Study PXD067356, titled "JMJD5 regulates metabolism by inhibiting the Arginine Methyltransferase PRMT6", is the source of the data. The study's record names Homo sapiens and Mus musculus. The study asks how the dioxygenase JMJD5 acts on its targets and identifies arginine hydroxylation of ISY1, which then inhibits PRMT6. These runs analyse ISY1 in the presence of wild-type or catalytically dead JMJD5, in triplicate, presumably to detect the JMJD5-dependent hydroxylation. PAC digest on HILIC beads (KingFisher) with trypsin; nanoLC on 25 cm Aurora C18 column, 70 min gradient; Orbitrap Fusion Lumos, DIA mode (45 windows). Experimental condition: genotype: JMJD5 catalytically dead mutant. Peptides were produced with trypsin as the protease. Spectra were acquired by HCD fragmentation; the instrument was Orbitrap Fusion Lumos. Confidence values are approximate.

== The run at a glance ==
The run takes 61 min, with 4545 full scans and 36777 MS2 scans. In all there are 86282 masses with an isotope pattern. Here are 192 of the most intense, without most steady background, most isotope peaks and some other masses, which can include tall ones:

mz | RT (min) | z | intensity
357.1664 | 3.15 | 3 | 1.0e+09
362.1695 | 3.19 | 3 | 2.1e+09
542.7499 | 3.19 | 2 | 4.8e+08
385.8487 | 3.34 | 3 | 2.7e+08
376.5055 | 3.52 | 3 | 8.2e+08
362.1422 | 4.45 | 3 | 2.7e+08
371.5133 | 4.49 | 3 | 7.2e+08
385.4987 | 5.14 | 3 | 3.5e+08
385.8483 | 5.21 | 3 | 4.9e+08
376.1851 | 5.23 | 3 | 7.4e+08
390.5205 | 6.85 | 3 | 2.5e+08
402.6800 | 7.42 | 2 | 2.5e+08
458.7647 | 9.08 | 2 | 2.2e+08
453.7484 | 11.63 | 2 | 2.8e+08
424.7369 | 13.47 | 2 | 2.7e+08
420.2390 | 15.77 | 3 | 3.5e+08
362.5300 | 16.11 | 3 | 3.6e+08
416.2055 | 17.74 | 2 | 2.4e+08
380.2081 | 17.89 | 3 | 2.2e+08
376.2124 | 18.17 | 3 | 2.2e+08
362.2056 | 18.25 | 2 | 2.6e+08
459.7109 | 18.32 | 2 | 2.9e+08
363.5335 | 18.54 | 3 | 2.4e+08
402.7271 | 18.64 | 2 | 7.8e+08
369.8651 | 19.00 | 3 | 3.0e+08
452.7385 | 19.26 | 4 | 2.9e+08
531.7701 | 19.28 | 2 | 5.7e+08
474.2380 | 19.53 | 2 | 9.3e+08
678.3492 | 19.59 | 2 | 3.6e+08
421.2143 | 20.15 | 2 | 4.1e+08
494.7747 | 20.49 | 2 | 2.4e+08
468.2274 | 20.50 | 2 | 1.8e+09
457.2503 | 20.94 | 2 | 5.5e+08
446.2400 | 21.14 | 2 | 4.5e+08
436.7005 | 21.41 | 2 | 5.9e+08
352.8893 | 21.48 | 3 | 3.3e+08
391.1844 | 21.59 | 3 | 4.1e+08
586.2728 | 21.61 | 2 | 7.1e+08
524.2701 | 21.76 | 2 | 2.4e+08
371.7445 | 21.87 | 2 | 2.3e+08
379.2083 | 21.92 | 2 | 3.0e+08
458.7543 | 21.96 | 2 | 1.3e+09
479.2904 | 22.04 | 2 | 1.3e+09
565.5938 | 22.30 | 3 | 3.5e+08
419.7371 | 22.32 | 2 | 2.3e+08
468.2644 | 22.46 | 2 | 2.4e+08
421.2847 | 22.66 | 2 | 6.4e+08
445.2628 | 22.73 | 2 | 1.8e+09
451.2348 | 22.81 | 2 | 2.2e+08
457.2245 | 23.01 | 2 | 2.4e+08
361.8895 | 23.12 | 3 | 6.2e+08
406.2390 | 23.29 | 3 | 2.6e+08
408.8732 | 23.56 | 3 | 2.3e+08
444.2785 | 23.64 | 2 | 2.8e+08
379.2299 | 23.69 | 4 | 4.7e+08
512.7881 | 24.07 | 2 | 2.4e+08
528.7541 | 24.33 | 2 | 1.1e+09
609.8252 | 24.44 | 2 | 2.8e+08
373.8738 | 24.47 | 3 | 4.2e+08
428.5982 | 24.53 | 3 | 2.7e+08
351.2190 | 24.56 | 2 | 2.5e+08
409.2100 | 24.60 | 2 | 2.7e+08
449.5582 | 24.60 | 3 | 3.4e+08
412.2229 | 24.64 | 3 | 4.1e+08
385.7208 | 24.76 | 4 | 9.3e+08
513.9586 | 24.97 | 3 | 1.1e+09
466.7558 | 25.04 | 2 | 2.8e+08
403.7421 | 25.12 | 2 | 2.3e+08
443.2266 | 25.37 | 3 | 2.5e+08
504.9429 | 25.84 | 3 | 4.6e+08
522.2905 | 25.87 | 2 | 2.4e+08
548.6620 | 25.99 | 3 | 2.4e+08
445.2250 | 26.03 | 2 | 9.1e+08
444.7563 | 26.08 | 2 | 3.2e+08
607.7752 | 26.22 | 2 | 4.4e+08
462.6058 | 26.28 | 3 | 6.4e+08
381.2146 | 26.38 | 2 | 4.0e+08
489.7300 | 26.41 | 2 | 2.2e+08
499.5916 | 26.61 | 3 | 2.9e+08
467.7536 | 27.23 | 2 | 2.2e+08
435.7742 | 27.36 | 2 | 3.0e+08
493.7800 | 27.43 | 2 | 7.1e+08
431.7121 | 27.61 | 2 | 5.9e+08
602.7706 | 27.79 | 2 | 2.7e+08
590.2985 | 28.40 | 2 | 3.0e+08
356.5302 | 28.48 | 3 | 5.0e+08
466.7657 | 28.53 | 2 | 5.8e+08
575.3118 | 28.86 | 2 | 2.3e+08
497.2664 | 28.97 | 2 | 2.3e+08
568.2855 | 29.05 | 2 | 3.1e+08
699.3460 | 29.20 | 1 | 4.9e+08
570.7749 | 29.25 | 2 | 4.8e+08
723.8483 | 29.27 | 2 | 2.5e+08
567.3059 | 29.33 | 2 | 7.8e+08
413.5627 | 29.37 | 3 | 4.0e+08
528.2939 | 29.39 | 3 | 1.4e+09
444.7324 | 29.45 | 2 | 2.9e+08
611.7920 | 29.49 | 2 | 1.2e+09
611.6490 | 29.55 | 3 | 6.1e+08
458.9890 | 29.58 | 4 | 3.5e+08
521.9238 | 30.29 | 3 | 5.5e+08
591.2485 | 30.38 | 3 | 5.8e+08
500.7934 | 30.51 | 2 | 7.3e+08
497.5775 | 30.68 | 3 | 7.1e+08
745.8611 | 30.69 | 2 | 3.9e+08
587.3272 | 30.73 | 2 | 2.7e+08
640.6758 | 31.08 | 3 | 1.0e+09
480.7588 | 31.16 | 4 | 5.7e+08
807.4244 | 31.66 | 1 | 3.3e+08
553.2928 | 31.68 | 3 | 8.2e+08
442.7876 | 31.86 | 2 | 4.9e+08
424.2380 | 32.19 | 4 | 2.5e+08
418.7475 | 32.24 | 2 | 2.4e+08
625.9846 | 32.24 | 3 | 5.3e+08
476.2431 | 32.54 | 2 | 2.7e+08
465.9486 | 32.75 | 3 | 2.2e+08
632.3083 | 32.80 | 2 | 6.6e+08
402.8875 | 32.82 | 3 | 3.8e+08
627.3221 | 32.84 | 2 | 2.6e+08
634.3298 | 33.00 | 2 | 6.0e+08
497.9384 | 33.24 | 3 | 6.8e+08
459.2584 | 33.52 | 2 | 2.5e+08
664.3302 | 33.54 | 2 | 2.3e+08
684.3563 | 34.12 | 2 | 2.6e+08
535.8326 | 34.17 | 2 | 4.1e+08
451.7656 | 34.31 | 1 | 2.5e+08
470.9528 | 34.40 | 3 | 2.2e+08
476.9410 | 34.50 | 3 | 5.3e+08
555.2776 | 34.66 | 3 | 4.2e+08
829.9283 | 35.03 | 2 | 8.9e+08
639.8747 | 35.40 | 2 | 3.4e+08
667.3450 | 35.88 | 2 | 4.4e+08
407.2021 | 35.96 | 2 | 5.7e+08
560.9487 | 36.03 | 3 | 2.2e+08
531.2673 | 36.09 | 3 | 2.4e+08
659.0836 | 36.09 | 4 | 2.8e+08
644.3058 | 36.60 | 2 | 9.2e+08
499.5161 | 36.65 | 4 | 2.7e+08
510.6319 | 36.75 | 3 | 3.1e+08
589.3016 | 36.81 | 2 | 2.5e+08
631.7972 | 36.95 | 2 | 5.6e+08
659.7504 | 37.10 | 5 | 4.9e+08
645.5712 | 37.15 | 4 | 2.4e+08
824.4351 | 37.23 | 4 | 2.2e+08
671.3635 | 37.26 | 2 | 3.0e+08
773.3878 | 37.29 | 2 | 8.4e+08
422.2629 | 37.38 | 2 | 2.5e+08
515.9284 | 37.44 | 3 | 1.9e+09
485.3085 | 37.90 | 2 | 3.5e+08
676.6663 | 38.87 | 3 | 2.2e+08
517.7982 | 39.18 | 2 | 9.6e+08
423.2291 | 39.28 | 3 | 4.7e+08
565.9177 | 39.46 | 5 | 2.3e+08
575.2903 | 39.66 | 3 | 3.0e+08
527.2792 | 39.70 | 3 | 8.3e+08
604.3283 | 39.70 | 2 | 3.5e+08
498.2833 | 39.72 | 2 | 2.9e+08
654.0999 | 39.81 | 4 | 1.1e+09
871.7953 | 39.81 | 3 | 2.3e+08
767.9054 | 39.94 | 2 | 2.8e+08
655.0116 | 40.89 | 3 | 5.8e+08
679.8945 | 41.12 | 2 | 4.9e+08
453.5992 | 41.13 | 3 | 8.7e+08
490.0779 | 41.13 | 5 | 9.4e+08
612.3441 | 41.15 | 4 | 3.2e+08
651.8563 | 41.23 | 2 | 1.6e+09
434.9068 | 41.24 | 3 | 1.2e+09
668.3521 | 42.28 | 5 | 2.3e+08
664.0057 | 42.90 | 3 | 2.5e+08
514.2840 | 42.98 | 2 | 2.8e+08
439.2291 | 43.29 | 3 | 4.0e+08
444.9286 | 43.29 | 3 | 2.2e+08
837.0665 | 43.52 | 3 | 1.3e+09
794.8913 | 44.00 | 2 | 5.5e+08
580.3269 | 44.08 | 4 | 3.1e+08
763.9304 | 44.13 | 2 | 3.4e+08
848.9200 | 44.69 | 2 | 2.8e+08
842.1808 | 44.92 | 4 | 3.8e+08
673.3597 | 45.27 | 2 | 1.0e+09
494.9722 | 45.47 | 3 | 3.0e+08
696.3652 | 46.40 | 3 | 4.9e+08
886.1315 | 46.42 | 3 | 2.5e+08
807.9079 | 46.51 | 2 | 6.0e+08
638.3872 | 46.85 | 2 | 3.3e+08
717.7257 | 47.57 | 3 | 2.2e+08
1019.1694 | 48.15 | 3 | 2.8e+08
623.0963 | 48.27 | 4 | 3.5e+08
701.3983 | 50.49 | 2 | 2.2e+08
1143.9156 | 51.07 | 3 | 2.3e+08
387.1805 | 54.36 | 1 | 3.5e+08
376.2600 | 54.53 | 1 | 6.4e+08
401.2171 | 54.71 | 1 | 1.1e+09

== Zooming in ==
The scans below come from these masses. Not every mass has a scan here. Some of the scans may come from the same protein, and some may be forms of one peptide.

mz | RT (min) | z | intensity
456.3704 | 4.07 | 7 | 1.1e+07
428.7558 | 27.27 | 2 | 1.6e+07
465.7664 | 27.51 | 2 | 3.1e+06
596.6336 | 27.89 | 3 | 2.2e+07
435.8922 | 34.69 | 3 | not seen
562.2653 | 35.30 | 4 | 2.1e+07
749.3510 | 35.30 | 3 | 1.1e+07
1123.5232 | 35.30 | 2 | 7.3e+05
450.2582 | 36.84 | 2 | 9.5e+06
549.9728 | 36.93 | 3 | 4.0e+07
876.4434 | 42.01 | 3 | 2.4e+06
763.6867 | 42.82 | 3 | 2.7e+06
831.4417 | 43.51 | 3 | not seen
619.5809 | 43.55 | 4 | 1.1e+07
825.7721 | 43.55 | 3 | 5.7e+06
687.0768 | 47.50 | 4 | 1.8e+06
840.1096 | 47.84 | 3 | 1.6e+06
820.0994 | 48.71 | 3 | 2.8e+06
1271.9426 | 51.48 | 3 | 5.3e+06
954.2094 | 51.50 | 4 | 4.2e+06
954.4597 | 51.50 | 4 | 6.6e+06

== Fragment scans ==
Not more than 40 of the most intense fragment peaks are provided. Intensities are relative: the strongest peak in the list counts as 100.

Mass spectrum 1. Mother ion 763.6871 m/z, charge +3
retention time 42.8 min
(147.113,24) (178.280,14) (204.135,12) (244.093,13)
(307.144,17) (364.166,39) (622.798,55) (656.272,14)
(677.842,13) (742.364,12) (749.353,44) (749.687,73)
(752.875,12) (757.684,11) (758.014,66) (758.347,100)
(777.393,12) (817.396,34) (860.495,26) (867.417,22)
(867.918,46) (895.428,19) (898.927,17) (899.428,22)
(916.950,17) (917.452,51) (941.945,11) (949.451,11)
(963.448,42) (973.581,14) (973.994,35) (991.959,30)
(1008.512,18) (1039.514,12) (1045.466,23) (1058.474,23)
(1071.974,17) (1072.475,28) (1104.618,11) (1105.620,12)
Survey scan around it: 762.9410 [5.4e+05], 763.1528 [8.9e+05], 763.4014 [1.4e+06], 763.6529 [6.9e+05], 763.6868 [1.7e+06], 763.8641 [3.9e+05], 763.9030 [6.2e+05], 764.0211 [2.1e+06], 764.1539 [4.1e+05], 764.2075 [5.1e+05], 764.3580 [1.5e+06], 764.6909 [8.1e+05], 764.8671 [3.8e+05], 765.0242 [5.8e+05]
Proposed sequence: [Carbamyl]-LSSERERVEDLFEYEGC[Carbamidomethyl]K - very low
Source protein: Cyclin-dependent kinase 8 (CDK8, P49336), if the peptide is right
Peak labels: y1 147.113, y2 307.144, y3 364.166, b10++ 622.798, y5 656.272, b12++ 752.875, prec-H2O+++ 757.684, prec-NH3+++ 758.014, prec-NH3+++ isotope 758.347, b13++ 817.396, b14++ 898.927, b14++ isotope 899.428, b15++ 963.448, b16++ 991.959, y8 1045.466, y17-NH3++ 1058.474, b17++ 1071.974, b17++ isotope 1072.475

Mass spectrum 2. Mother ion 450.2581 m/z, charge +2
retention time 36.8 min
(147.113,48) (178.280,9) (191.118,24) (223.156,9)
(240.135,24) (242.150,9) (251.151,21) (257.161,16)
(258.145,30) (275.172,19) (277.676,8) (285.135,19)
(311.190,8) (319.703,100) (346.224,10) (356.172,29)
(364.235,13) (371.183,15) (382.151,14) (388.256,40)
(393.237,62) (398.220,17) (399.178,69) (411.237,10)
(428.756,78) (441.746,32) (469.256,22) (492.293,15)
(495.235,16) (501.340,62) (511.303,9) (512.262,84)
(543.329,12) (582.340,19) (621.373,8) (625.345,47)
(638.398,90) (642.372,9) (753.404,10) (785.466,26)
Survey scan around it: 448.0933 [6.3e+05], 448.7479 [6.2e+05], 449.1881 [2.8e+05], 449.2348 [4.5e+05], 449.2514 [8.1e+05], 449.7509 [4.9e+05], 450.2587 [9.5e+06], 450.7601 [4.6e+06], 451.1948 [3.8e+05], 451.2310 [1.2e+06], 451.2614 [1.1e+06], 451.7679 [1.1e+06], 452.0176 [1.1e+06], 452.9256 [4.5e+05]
Proposed sequence: [Carbamyl]-AFHLLQK - high
Source protein: Cyclin-dependent kinase 8 (CDK8, P49336)
Peak labels: y1 147.113, HL-CO internal 223.156, LQ internal 242.150, HL internal 251.151, y2-H2O 257.161, y2-NH3 258.145, y2 275.172, FH internal 285.135, y5-NH3++ 311.190, y5++ 319.703, HLL internal 364.235, a3 371.183, y3 388.256, y6++ 393.237, FHL internal 398.220, b3 399.178, prec-NH3++ 441.746, HLLQ internal 492.293, y4 501.340, FHLL internal 511.303, b4 512.262, y5-NH3 621.373, b5 625.345, y5 638.398, b6 753.404, y6 785.466

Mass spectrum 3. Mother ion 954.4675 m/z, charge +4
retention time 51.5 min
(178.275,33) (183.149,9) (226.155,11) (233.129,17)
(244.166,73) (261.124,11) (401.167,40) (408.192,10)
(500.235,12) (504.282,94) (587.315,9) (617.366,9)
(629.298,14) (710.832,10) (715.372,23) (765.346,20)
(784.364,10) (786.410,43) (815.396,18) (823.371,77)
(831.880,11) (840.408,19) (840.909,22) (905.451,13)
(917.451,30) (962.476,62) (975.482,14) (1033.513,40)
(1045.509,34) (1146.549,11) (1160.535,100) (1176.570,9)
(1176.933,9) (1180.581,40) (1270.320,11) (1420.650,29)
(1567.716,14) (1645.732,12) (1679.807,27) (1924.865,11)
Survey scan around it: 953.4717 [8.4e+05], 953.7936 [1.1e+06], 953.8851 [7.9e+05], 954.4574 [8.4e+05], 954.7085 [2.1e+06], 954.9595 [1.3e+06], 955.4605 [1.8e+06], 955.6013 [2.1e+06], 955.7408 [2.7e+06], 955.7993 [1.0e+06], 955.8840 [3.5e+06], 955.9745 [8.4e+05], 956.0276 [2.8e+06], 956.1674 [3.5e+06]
Proposed sequence: RITSEQAMQDPYFLEDPLPTSDVFAGC[Carbamidomethyl]QIPYPK via the M+1 peak - high
Source protein: Cyclin-dependent kinase 8 (CDK8, P49336)
Peak labels: y2-H2O 226.155, PY-CO internal 233.129, y2 244.166, PY internal 261.124, PTSD internal 401.167, PYF internal 408.192, PTSDV internal 500.235, y4 504.282, b5 587.315, y5 617.366, b11++ 629.298, b12++ 710.832, b6 715.372, PYFLED internal 765.346, b13++ 784.364, b7 786.410, y15++ 840.408, b14++ 840.909, y7 905.451, b8 917.451, y8 962.476, y9 1033.513, b9 1045.509, b10 1160.535, y10 1180.581, b12 1420.650, b13 1567.716, y15 1679.807, b16 1924.865

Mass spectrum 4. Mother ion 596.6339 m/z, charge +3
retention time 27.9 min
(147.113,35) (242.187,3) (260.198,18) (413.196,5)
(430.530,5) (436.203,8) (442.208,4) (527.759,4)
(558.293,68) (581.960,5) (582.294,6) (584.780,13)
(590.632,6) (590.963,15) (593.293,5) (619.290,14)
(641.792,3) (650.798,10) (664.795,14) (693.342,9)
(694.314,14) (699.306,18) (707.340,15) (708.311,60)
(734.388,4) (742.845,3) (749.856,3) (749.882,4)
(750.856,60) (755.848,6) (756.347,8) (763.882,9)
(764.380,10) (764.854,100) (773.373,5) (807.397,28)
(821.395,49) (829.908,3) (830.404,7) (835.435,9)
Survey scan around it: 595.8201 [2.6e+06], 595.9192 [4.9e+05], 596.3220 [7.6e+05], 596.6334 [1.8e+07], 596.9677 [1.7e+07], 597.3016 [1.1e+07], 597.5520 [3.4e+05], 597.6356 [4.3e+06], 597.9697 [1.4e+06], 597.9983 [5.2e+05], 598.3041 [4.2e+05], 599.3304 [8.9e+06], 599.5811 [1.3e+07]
Proposed sequence: DFRRNTYTNC[Carbamidomethyl]SLIK - very high
Source protein: Cyclin-dependent kinase 8 (CDK8, P49336)
Peak labels: y1 147.113, y2-H2O 242.187, y2 260.198, b8++ 527.759, y13+++ 558.293, b9++ 584.780, prec-H2O+++ 590.632, prec-NH3+++ 590.963, b10++ 664.795, b11-H2O++ 699.306, b11++ 708.311, y6 734.388, b12-H2O++ 755.848, b12-NH3++ 756.347, b12++ 764.854, b6-NH3 773.373, b13++ 821.395, y7 835.435

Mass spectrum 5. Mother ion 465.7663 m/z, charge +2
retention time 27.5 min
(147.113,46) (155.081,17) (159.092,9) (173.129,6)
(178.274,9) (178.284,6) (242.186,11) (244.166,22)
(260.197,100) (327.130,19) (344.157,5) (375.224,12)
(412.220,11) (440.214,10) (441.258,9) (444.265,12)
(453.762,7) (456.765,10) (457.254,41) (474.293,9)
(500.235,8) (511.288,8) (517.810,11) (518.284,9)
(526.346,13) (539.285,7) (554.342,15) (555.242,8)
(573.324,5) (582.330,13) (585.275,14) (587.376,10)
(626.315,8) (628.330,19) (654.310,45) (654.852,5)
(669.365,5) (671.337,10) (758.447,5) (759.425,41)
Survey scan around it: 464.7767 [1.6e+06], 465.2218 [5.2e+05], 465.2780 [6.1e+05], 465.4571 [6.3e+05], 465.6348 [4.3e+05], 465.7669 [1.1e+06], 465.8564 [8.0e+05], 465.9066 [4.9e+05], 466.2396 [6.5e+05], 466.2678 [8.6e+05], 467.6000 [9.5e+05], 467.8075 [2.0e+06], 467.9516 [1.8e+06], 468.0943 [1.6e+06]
Proposed sequence: [Carbamyl]-KGDIVDIK - high
Source protein: Large ribosomal subunit protein eL21 (RPL21, P46778)
Peak labels: y1 147.113, y2-H2O 242.186, y2 260.197, b3-NH3 327.130, b3 344.157, y3 375.224, b4-NH3 440.214, prec-H2O++ 456.765, prec-NH3++ 457.254, y4 474.293, b5-NH3 539.285, y5 587.376, b6-NH3 654.310, b6 671.337, y7 759.425

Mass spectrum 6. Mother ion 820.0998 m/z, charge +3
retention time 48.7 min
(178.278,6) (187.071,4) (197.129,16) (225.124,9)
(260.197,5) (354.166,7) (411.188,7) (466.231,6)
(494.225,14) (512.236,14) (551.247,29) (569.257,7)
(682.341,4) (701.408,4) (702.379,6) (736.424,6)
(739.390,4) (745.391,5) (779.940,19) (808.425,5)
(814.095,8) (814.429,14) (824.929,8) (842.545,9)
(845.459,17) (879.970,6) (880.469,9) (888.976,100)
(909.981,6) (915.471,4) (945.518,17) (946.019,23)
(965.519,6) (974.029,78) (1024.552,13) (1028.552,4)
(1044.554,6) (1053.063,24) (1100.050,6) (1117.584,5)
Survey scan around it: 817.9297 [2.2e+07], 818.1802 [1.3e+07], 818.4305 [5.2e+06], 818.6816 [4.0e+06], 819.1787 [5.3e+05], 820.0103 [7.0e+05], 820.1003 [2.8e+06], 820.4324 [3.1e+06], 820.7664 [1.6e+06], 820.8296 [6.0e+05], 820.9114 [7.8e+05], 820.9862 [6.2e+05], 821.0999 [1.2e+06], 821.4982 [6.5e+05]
Proposed sequence: [Gln->pyro-Glu]-QIEGTGISMSAC[Carbamidomethyl]REIALLRELK - very high
Source protein: Cyclin-dependent kinase 8 (CDK8, P49336) (or a close relative)
Peak labels: EG internal 187.071, a2 197.129, b2 225.124, y2 260.197, b3 354.166, b4 411.188, b5-H2O 494.225, b5 512.236, b6-H2O 551.247, b6 569.257, b7 682.341, y19+++ 702.379, y12++ 736.424, y20+++ 745.391, y13++ 779.940, prec-H2O+++ 814.095, prec-NH3+++ 814.429, y7 842.545, y14++ 845.459, y15-H2O++ 879.970, y15-NH3++ 880.469, y15++ 888.976, y16++ 945.518, y16++ isotope 946.019, y17-NH3++ 965.519, y17++ 974.029, y18++ 1024.552, y19-NH3++ 1044.554, y19++ 1053.063, b20++ 1100.050, y20++ 1117.584

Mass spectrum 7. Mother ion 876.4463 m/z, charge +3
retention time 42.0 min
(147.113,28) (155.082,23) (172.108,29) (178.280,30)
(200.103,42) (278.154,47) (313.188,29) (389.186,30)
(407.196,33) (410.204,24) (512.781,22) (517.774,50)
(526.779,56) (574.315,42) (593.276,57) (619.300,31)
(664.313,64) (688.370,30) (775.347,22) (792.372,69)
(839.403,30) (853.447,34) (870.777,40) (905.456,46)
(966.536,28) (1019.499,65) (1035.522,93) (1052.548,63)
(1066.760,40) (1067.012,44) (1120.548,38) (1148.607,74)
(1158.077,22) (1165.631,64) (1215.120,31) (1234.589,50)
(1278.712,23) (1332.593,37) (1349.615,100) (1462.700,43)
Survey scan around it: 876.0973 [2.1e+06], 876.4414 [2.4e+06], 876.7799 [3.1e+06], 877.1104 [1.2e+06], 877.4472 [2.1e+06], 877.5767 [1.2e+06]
Proposed sequence: QAIDQGRSPVIIDNTNIQAWEMK - very high
Source protein: NEDD4-binding protein 2-like 2 (N4BP2L2, Q92802)
Peak labels: y1 147.113, a2 172.108, b2 200.103, y2 278.154, b3 313.188, y3-H2O 389.186, y3 407.196, b4-H2O 410.204, b10-H2O++ 517.774, b10++ 526.779, b11-H2O++ 574.315, y4 593.276, y5 664.313, b13-H2O++ 688.370, y6-NH3 775.347, y6 792.372, b8-NH3 839.403, prec-NH3+++ 870.777, y7 905.456, y8 1019.499, b10-NH3 1035.522, b10 1052.548, y9 1120.548, b11-NH3 1148.607, y20++ 1158.077, b11 1165.631, y10 1234.589, b12 1278.712, y11-NH3 1332.593, y11 1349.615, y12 1462.700

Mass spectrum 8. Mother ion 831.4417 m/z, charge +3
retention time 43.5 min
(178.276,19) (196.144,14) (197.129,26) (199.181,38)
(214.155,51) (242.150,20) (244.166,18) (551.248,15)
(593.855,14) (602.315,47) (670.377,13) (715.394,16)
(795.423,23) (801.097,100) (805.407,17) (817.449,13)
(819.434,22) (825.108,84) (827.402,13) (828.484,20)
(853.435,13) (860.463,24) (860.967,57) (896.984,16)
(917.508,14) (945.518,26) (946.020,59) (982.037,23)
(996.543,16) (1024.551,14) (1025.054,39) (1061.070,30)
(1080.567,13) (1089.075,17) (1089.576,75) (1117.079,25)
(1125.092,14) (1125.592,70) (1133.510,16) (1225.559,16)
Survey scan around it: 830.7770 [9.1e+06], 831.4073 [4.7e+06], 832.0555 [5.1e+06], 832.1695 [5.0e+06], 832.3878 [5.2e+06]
Proposed sequence: QIEGTGISM[Oxidation]SAC[Carbamidomethyl]REIALLRELK via the M+1 peak - low
Source protein: Cyclin-dependent kinase 8 (CDK8, P49336) (or a close relative), if the peptide is right
Peak labels: a2 214.155, b2 242.150, prec-H2O+++ 825.108, y15++ 896.984, y17++ 982.037, y19++ 1061.070, y20-NH3++ 1117.079, y20++ 1125.592

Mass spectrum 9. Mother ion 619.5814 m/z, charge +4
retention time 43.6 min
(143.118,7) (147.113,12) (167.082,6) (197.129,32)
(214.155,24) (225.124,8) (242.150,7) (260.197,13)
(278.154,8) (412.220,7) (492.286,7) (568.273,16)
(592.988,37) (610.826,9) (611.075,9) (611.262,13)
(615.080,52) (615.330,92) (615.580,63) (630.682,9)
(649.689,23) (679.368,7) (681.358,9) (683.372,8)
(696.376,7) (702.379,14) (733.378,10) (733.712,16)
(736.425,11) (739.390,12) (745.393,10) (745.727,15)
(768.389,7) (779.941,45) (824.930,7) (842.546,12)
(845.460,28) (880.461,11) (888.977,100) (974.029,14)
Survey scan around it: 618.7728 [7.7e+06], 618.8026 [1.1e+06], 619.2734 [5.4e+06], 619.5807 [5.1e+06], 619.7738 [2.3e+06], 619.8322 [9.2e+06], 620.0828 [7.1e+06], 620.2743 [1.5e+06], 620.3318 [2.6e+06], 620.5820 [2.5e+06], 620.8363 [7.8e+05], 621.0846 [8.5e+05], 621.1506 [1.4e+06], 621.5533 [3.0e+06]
Relative to scan 6, the neutral mass is about 17.02 Da heavier. Shared peaks include scan 6's y7, y12++, y13++, y14++, y15++, y17++, y19+++ and y20+++. Moved by the same mass: scan 6's b2 to 242.150.
Proposed sequence: QIEGTGISMSAC[Carbamidomethyl]REIALLRELK - very high
Source protein: Cyclin-dependent kinase 8 (CDK8, P49336) (or a close relative)
Peak labels: y1 147.113, a2 214.155, b2-NH3 225.124, b2 242.150, y2 260.197, b6-H2O 568.273, y15+++ 592.988, prec-H2O++++ 615.080, prec-NH3++++ 615.330, prec-NH3++++ isotope 615.580, y16+++ 630.682, y17+++ 649.689, b7-H2O 681.358, y18+++ 683.372, y19+++ 702.379, y12++ 736.425, y20+++ 745.393, y20+++ isotope 745.727, b8-H2O 768.389, y13++ 779.941, y7 842.546, y14++ 845.460, y15-NH3++ 880.461, y15++ 888.977, y17++ 974.029

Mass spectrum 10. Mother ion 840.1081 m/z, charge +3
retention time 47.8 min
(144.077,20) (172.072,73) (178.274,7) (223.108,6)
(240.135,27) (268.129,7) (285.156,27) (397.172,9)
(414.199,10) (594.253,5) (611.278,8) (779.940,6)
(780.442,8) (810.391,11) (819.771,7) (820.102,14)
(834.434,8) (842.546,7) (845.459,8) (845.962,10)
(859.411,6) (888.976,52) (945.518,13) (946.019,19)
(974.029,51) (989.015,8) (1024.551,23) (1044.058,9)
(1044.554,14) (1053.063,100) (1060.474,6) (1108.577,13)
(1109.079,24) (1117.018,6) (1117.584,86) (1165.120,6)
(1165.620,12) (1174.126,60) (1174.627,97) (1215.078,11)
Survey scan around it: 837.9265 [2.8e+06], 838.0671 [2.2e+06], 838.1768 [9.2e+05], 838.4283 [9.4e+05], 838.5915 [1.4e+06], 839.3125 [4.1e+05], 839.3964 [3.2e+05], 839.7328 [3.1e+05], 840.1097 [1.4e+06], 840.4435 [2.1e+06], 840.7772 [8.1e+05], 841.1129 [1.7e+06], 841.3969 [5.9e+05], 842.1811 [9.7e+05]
Proposed sequence: [Carbamyl]-QIEGTGISMSAC[Carbamidomethyl]REIALLRELK - low
Source protein: Cyclin-dependent kinase 8 (CDK8, P49336) (or a close relative), if the peptide is right
Peak labels: a1 144.077, b1 172.072, b2-NH3 268.129, b2 285.156, b3-NH3 397.172, b3 414.199, b6-H2O 611.278, y13++ 779.940, y13++ isotope 780.442, prec-NH3+++ 834.434, y7 842.546, y14++ 845.459, y14++ isotope 845.962, y15++ 888.976, y16++ 945.518, y16++ isotope 946.019, y17++ 974.029, y18++ 1024.551, y19-H2O++ 1044.058, y19-NH3++ 1044.554, y19++ 1053.063, y20-H2O++ 1108.577, y20-NH3++ 1109.079, y20++ 1117.584, y21-H2O++ 1165.120, y21-NH3++ 1165.620, y21++ 1174.126, y21++ isotope 1174.627

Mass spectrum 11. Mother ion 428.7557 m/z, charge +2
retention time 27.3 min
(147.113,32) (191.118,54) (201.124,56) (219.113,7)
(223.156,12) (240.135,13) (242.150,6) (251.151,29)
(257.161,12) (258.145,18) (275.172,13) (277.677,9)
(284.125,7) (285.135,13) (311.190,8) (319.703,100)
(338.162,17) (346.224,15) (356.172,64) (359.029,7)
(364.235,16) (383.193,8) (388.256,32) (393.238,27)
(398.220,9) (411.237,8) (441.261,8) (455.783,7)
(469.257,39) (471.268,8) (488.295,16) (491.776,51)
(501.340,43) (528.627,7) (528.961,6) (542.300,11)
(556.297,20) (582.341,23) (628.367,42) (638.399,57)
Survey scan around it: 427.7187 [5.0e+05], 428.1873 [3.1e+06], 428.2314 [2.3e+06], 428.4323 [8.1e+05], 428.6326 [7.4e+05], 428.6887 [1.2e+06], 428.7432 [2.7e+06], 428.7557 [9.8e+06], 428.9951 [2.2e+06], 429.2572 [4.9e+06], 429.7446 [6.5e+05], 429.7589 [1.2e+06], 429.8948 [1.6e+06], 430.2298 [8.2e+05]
Relative to scan 2, this peptide measures about 43.00 Da lighter. Shared peaks include scan 2's y1, y2, y3, y4, y5, y5++ and y6++. Moved by the same mass: that scan's b3 to 356.172, b4 to 469.257, b5 to 582.341.
Proposed sequence: AFHLLQK - very high
Source protein: Cyclin-dependent kinase 8 (CDK8, P49336)
Peak labels: y1 147.113, a2 191.118, b2 219.113, HL-CO internal 223.156, LQ internal 242.150, HL internal 251.151, y2-H2O 257.161, y2-NH3 258.145, y2 275.172, FH internal 285.135, y5-NH3++ 311.190, y5++ 319.703, b3-H2O 338.162, b3 356.172, HLL internal 364.235, y3 388.256, y6++ 393.238, FHL internal 398.220, a4 441.261, b4 469.257, y4 501.340, b5 582.341, y5 638.399

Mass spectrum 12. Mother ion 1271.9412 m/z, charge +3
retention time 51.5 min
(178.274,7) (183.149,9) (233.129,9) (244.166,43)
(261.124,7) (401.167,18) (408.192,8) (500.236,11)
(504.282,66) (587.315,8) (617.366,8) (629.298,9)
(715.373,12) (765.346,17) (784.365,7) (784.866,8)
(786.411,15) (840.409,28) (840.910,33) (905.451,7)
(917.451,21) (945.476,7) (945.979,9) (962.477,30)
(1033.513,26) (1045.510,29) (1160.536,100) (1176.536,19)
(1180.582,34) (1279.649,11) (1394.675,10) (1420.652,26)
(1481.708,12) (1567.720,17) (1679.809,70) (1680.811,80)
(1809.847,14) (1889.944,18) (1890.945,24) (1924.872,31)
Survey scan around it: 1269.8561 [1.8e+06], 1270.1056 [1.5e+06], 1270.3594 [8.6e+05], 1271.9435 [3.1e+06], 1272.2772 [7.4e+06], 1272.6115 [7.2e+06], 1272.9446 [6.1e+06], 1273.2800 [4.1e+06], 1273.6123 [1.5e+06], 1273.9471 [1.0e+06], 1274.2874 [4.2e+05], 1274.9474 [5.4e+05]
Proposed sequence: RITSEQAMQDPYFLEDPLPTSDVFAGC[Carbamidomethyl]QIPYPK - very high
Source protein: Cyclin-dependent kinase 8 (CDK8, P49336)
Peak labels: PY-CO internal 233.129, y2 244.166, PY internal 261.124, PTSD internal 401.167, PYF internal 408.192, PTSDV internal 500.236, y4 504.282, b5 587.315, y5 617.366, b11++ 629.298, b6 715.373, PYFLED internal 765.346, b13++ 784.365, b13++ isotope 784.866, b7 786.411, y15++ 840.409, b14++ 840.910, y7 905.451, b8 917.451, y17++ 945.476, y17++ isotope 945.979, y8 962.477, y9 1033.513, b9 1045.510, b10 1160.536, y10 1180.582, y11 1279.649, y12 1394.675, b12 1420.652, y13 1481.708, b13 1567.720, y15 1679.809, b14 1680.811, b15 1809.847, y17 1889.944, y17 isotope 1890.945, b16 1924.872

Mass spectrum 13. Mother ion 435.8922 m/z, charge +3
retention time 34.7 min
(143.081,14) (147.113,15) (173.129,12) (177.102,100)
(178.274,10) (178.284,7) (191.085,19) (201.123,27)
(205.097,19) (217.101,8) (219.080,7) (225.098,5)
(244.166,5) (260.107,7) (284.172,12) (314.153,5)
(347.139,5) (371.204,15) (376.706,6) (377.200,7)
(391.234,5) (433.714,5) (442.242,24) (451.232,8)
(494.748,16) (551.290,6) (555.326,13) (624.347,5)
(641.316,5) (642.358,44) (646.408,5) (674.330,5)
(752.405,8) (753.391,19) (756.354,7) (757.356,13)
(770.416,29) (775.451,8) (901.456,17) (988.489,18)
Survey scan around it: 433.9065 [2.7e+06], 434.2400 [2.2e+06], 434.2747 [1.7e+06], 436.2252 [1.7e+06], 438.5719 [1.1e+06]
Proposed sequence: GFLSMQSLASHK - very high
Source protein: NEDD4-binding protein 3 (N4BP3, O15049)
Peak labels: y1 147.113, LS-CO internal 173.129, a2 177.102, SM-CO internal 191.085, LS internal 201.123, b2 205.097, SM internal 219.080, SH internal 225.098, MQ internal 260.107, y2 284.172, SMQ internal 347.139, y3 371.204, y7-H2O++ 376.706, y7-NH3++ 377.200, y4 442.242, y8++ 451.232, y9++ 494.748, y10++ 551.290, y5 555.326, y6-H2O 624.347, y6 642.358, y7-H2O 752.405, y7-NH3 753.391, y7 770.416, y8 901.456, y9 988.489

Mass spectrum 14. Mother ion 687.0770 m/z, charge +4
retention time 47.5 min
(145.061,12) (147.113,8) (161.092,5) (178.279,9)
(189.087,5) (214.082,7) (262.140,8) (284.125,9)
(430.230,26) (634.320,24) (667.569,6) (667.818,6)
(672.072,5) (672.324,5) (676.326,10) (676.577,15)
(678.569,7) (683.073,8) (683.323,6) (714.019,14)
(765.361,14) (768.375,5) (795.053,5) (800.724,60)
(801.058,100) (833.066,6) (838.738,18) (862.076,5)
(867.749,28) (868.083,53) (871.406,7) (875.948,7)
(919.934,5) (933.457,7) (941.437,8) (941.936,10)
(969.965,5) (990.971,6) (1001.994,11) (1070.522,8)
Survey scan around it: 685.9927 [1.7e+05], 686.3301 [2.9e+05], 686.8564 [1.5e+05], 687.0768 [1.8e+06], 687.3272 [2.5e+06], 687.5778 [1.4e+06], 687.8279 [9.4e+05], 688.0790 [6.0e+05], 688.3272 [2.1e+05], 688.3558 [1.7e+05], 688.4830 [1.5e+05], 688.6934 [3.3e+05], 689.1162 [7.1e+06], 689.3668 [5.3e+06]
Proposed sequence: [Carbamyl]-TSNPYHHDQLDRIFNVMGFPADK - moderate
Source protein: Cyclin-dependent kinase 8 (CDK8, P49336), if the peptide is right
Peak labels: b1 145.061, y1 147.113, b2-H2O 214.082, y2 262.140, PAD internal 284.125, y4 430.230, y6 634.320, y18+++ 714.019, y7 765.361, y19+++ 768.375, y20+++ 800.724, y20+++ isotope 801.058, y21+++ 838.738, y22+++ 867.749, y22+++ isotope 868.083, y15++ 875.948, y16++ 933.457, b15++ 941.437, b15++ isotope 941.936, b16++ 990.971, y17++ 1001.994, y18++ 1070.522

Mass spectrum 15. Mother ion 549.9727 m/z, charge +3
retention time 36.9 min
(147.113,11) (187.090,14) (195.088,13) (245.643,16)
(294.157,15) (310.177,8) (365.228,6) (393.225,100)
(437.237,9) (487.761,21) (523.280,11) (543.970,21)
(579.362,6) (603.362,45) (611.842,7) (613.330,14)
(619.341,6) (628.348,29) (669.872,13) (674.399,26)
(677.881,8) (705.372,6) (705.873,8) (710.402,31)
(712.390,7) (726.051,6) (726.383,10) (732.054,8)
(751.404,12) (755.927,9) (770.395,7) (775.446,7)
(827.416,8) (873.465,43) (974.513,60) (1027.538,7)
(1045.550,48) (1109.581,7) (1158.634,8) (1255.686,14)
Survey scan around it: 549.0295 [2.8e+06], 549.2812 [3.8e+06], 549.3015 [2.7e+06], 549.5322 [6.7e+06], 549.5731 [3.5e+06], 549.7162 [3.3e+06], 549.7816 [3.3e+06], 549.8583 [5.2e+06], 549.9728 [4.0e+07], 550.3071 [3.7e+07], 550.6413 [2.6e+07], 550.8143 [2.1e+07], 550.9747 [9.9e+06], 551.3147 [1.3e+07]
Proposed sequence: HGVVPLATYMRIYK - very high
Source protein: Large ribosomal subunit protein eL21 (RPL21, P46778)
Peak labels: y1 147.113, b2 195.088, b5++ 245.643, b3 294.157, y2 310.177, a4 365.228, b4 393.225, y6++ 437.237, y7++ 487.761, y8++ 523.280, prec-H2O+++ 543.970, y4 579.362, b6 603.362, b11++ 613.330, y10-H2O++ 619.341, y10++ 628.348, b12++ 669.872, b7 674.399, y11++ 677.881, y5 710.402, b13++ 751.404, y13++ 755.927, b8 775.446, y6 873.465, y7 974.513, y8-H2O 1027.538, y8 1045.550, y9 1158.634, y10 1255.686

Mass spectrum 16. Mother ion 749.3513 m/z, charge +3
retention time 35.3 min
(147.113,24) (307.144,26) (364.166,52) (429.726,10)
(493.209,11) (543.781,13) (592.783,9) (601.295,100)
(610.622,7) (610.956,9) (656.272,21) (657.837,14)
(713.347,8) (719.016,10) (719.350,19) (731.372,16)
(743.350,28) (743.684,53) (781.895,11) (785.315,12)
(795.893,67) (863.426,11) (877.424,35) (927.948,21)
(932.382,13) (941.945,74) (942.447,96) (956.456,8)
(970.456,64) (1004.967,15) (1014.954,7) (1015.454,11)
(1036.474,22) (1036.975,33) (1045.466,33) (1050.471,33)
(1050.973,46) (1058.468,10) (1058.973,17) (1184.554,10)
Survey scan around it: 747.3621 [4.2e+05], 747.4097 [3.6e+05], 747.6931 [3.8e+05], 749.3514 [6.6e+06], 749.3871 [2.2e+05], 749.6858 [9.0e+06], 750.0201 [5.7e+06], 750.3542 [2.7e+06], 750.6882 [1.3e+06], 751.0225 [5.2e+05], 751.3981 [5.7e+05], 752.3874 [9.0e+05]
Proposed sequence: LSSERERVEDLFEYEGC[Carbamidomethyl]K - very high
Source protein: Cyclin-dependent kinase 8 (CDK8, P49336)
Peak labels: y1 147.113, y2 307.144, y3 364.166, b7++ 429.726, y4 493.209, b9++ 543.781, b10-NH3++ 592.783, b10++ 601.295, y5 656.272, b11++ 657.837, b12++ 731.372, prec-H2O+++ 743.350, prec-NH3+++ 743.684, y6 785.315, b13++ 795.893, b14++ 877.424, y7 932.382, b15++ 941.945, b15++ isotope 942.447, b16++ 970.456, y16-NH3++ 1014.954, y16-NH3++ isotope 1015.454, y8 1045.466, b17++ 1050.471, b17++ isotope 1050.973, y17-NH3++ 1058.468, y17-NH3++ isotope 1058.973, b10-NH3 1184.554

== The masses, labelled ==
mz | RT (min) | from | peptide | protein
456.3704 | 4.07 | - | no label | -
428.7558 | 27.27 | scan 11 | AFHLLQK | CDK8
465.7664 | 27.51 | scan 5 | [Carbamyl]-KGDIVDIK | RPL21
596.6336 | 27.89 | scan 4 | DFRRNTYTNC[Carbamidomethyl]SLIK | CDK8
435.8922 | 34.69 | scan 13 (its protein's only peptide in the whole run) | GFLSMQSLASHK | N4BP3 (rests on one peptide)
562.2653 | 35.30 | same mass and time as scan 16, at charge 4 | LSSERERVEDLFEYEGC[Carbamidomethyl]K | CDK8
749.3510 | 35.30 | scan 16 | LSSERERVEDLFEYEGC[Carbamidomethyl]K | CDK8
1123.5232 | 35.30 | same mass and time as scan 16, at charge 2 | LSSERERVEDLFEYEGC[Carbamidomethyl]K | CDK8
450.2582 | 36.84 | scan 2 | [Carbamyl]-AFHLLQK | CDK8
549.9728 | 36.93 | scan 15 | HGVVPLATYMRIYK | RPL21
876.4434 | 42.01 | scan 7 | QAIDQGRSPVIIDNTNIQAWEMK | N4BP2L2
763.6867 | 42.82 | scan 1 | [Carbamyl]-LSSERERVEDLFEYEGC[Carbamidomethyl]K (only a guess) | CDK8, if the peptide is right
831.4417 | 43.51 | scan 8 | QIEGTGISM[Oxidation]SAC[Carbamidomethyl]REIALLRELK via the M+1 peak (uncertain) | CDK8 (or a close relative), if the peptide is right
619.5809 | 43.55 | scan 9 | QIEGTGISMSAC[Carbamidomethyl]REIALLRELK | CDK8 (or a close relative)
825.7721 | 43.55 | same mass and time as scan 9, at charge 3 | QIEGTGISMSAC[Carbamidomethyl]REIALLRELK | CDK8 (or a close relative)
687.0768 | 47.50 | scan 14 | [Carbamyl]-TSNPYHHDQLDRIFNVMGFPADK (uncertain) | CDK8, if the peptide is right
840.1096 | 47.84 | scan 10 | [Carbamyl]-QIEGTGISMSAC[Carbamidomethyl]REIALLRELK (only a guess) | CDK8 (or a close relative), if the peptide is right
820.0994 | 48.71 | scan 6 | [Gln->pyro-Glu]-QIEGTGISMSAC[Carbamidomethyl]REIALLRELK | CDK8 (or a close relative)
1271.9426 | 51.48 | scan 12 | RITSEQAMQDPYFLEDPLPTSDVFAGC[Carbamidomethyl]QIPYPK | CDK8
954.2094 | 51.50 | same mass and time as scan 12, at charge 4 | RITSEQAMQDPYFLEDPLPTSDVFAGC[Carbamidomethyl]QIPYPK | CDK8
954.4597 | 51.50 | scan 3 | RITSEQAMQDPYFLEDPLPTSDVFAGC[Carbamidomethyl]QIPYPK via the M+1 peak | CDK8

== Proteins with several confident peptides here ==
- Scans 2, 3, 4, 6, 9, 11, 12 and 16: 5 peptides of Cyclin-dependent kinase 8 (CDK8, P49336). These scans cover residues 9-26, 53-74, 282-295, 308-314 and 323-355 of its 464 residues. 1 of the peptides could also come from a close relative. Scans 1, 8, 10 and 14 may belong here too.
- Scans 5 and 15: 2 peptides of Large ribosomal subunit protein eL21 (RPL21, P46778). These scans cover residues 22-43 of its 160 residues.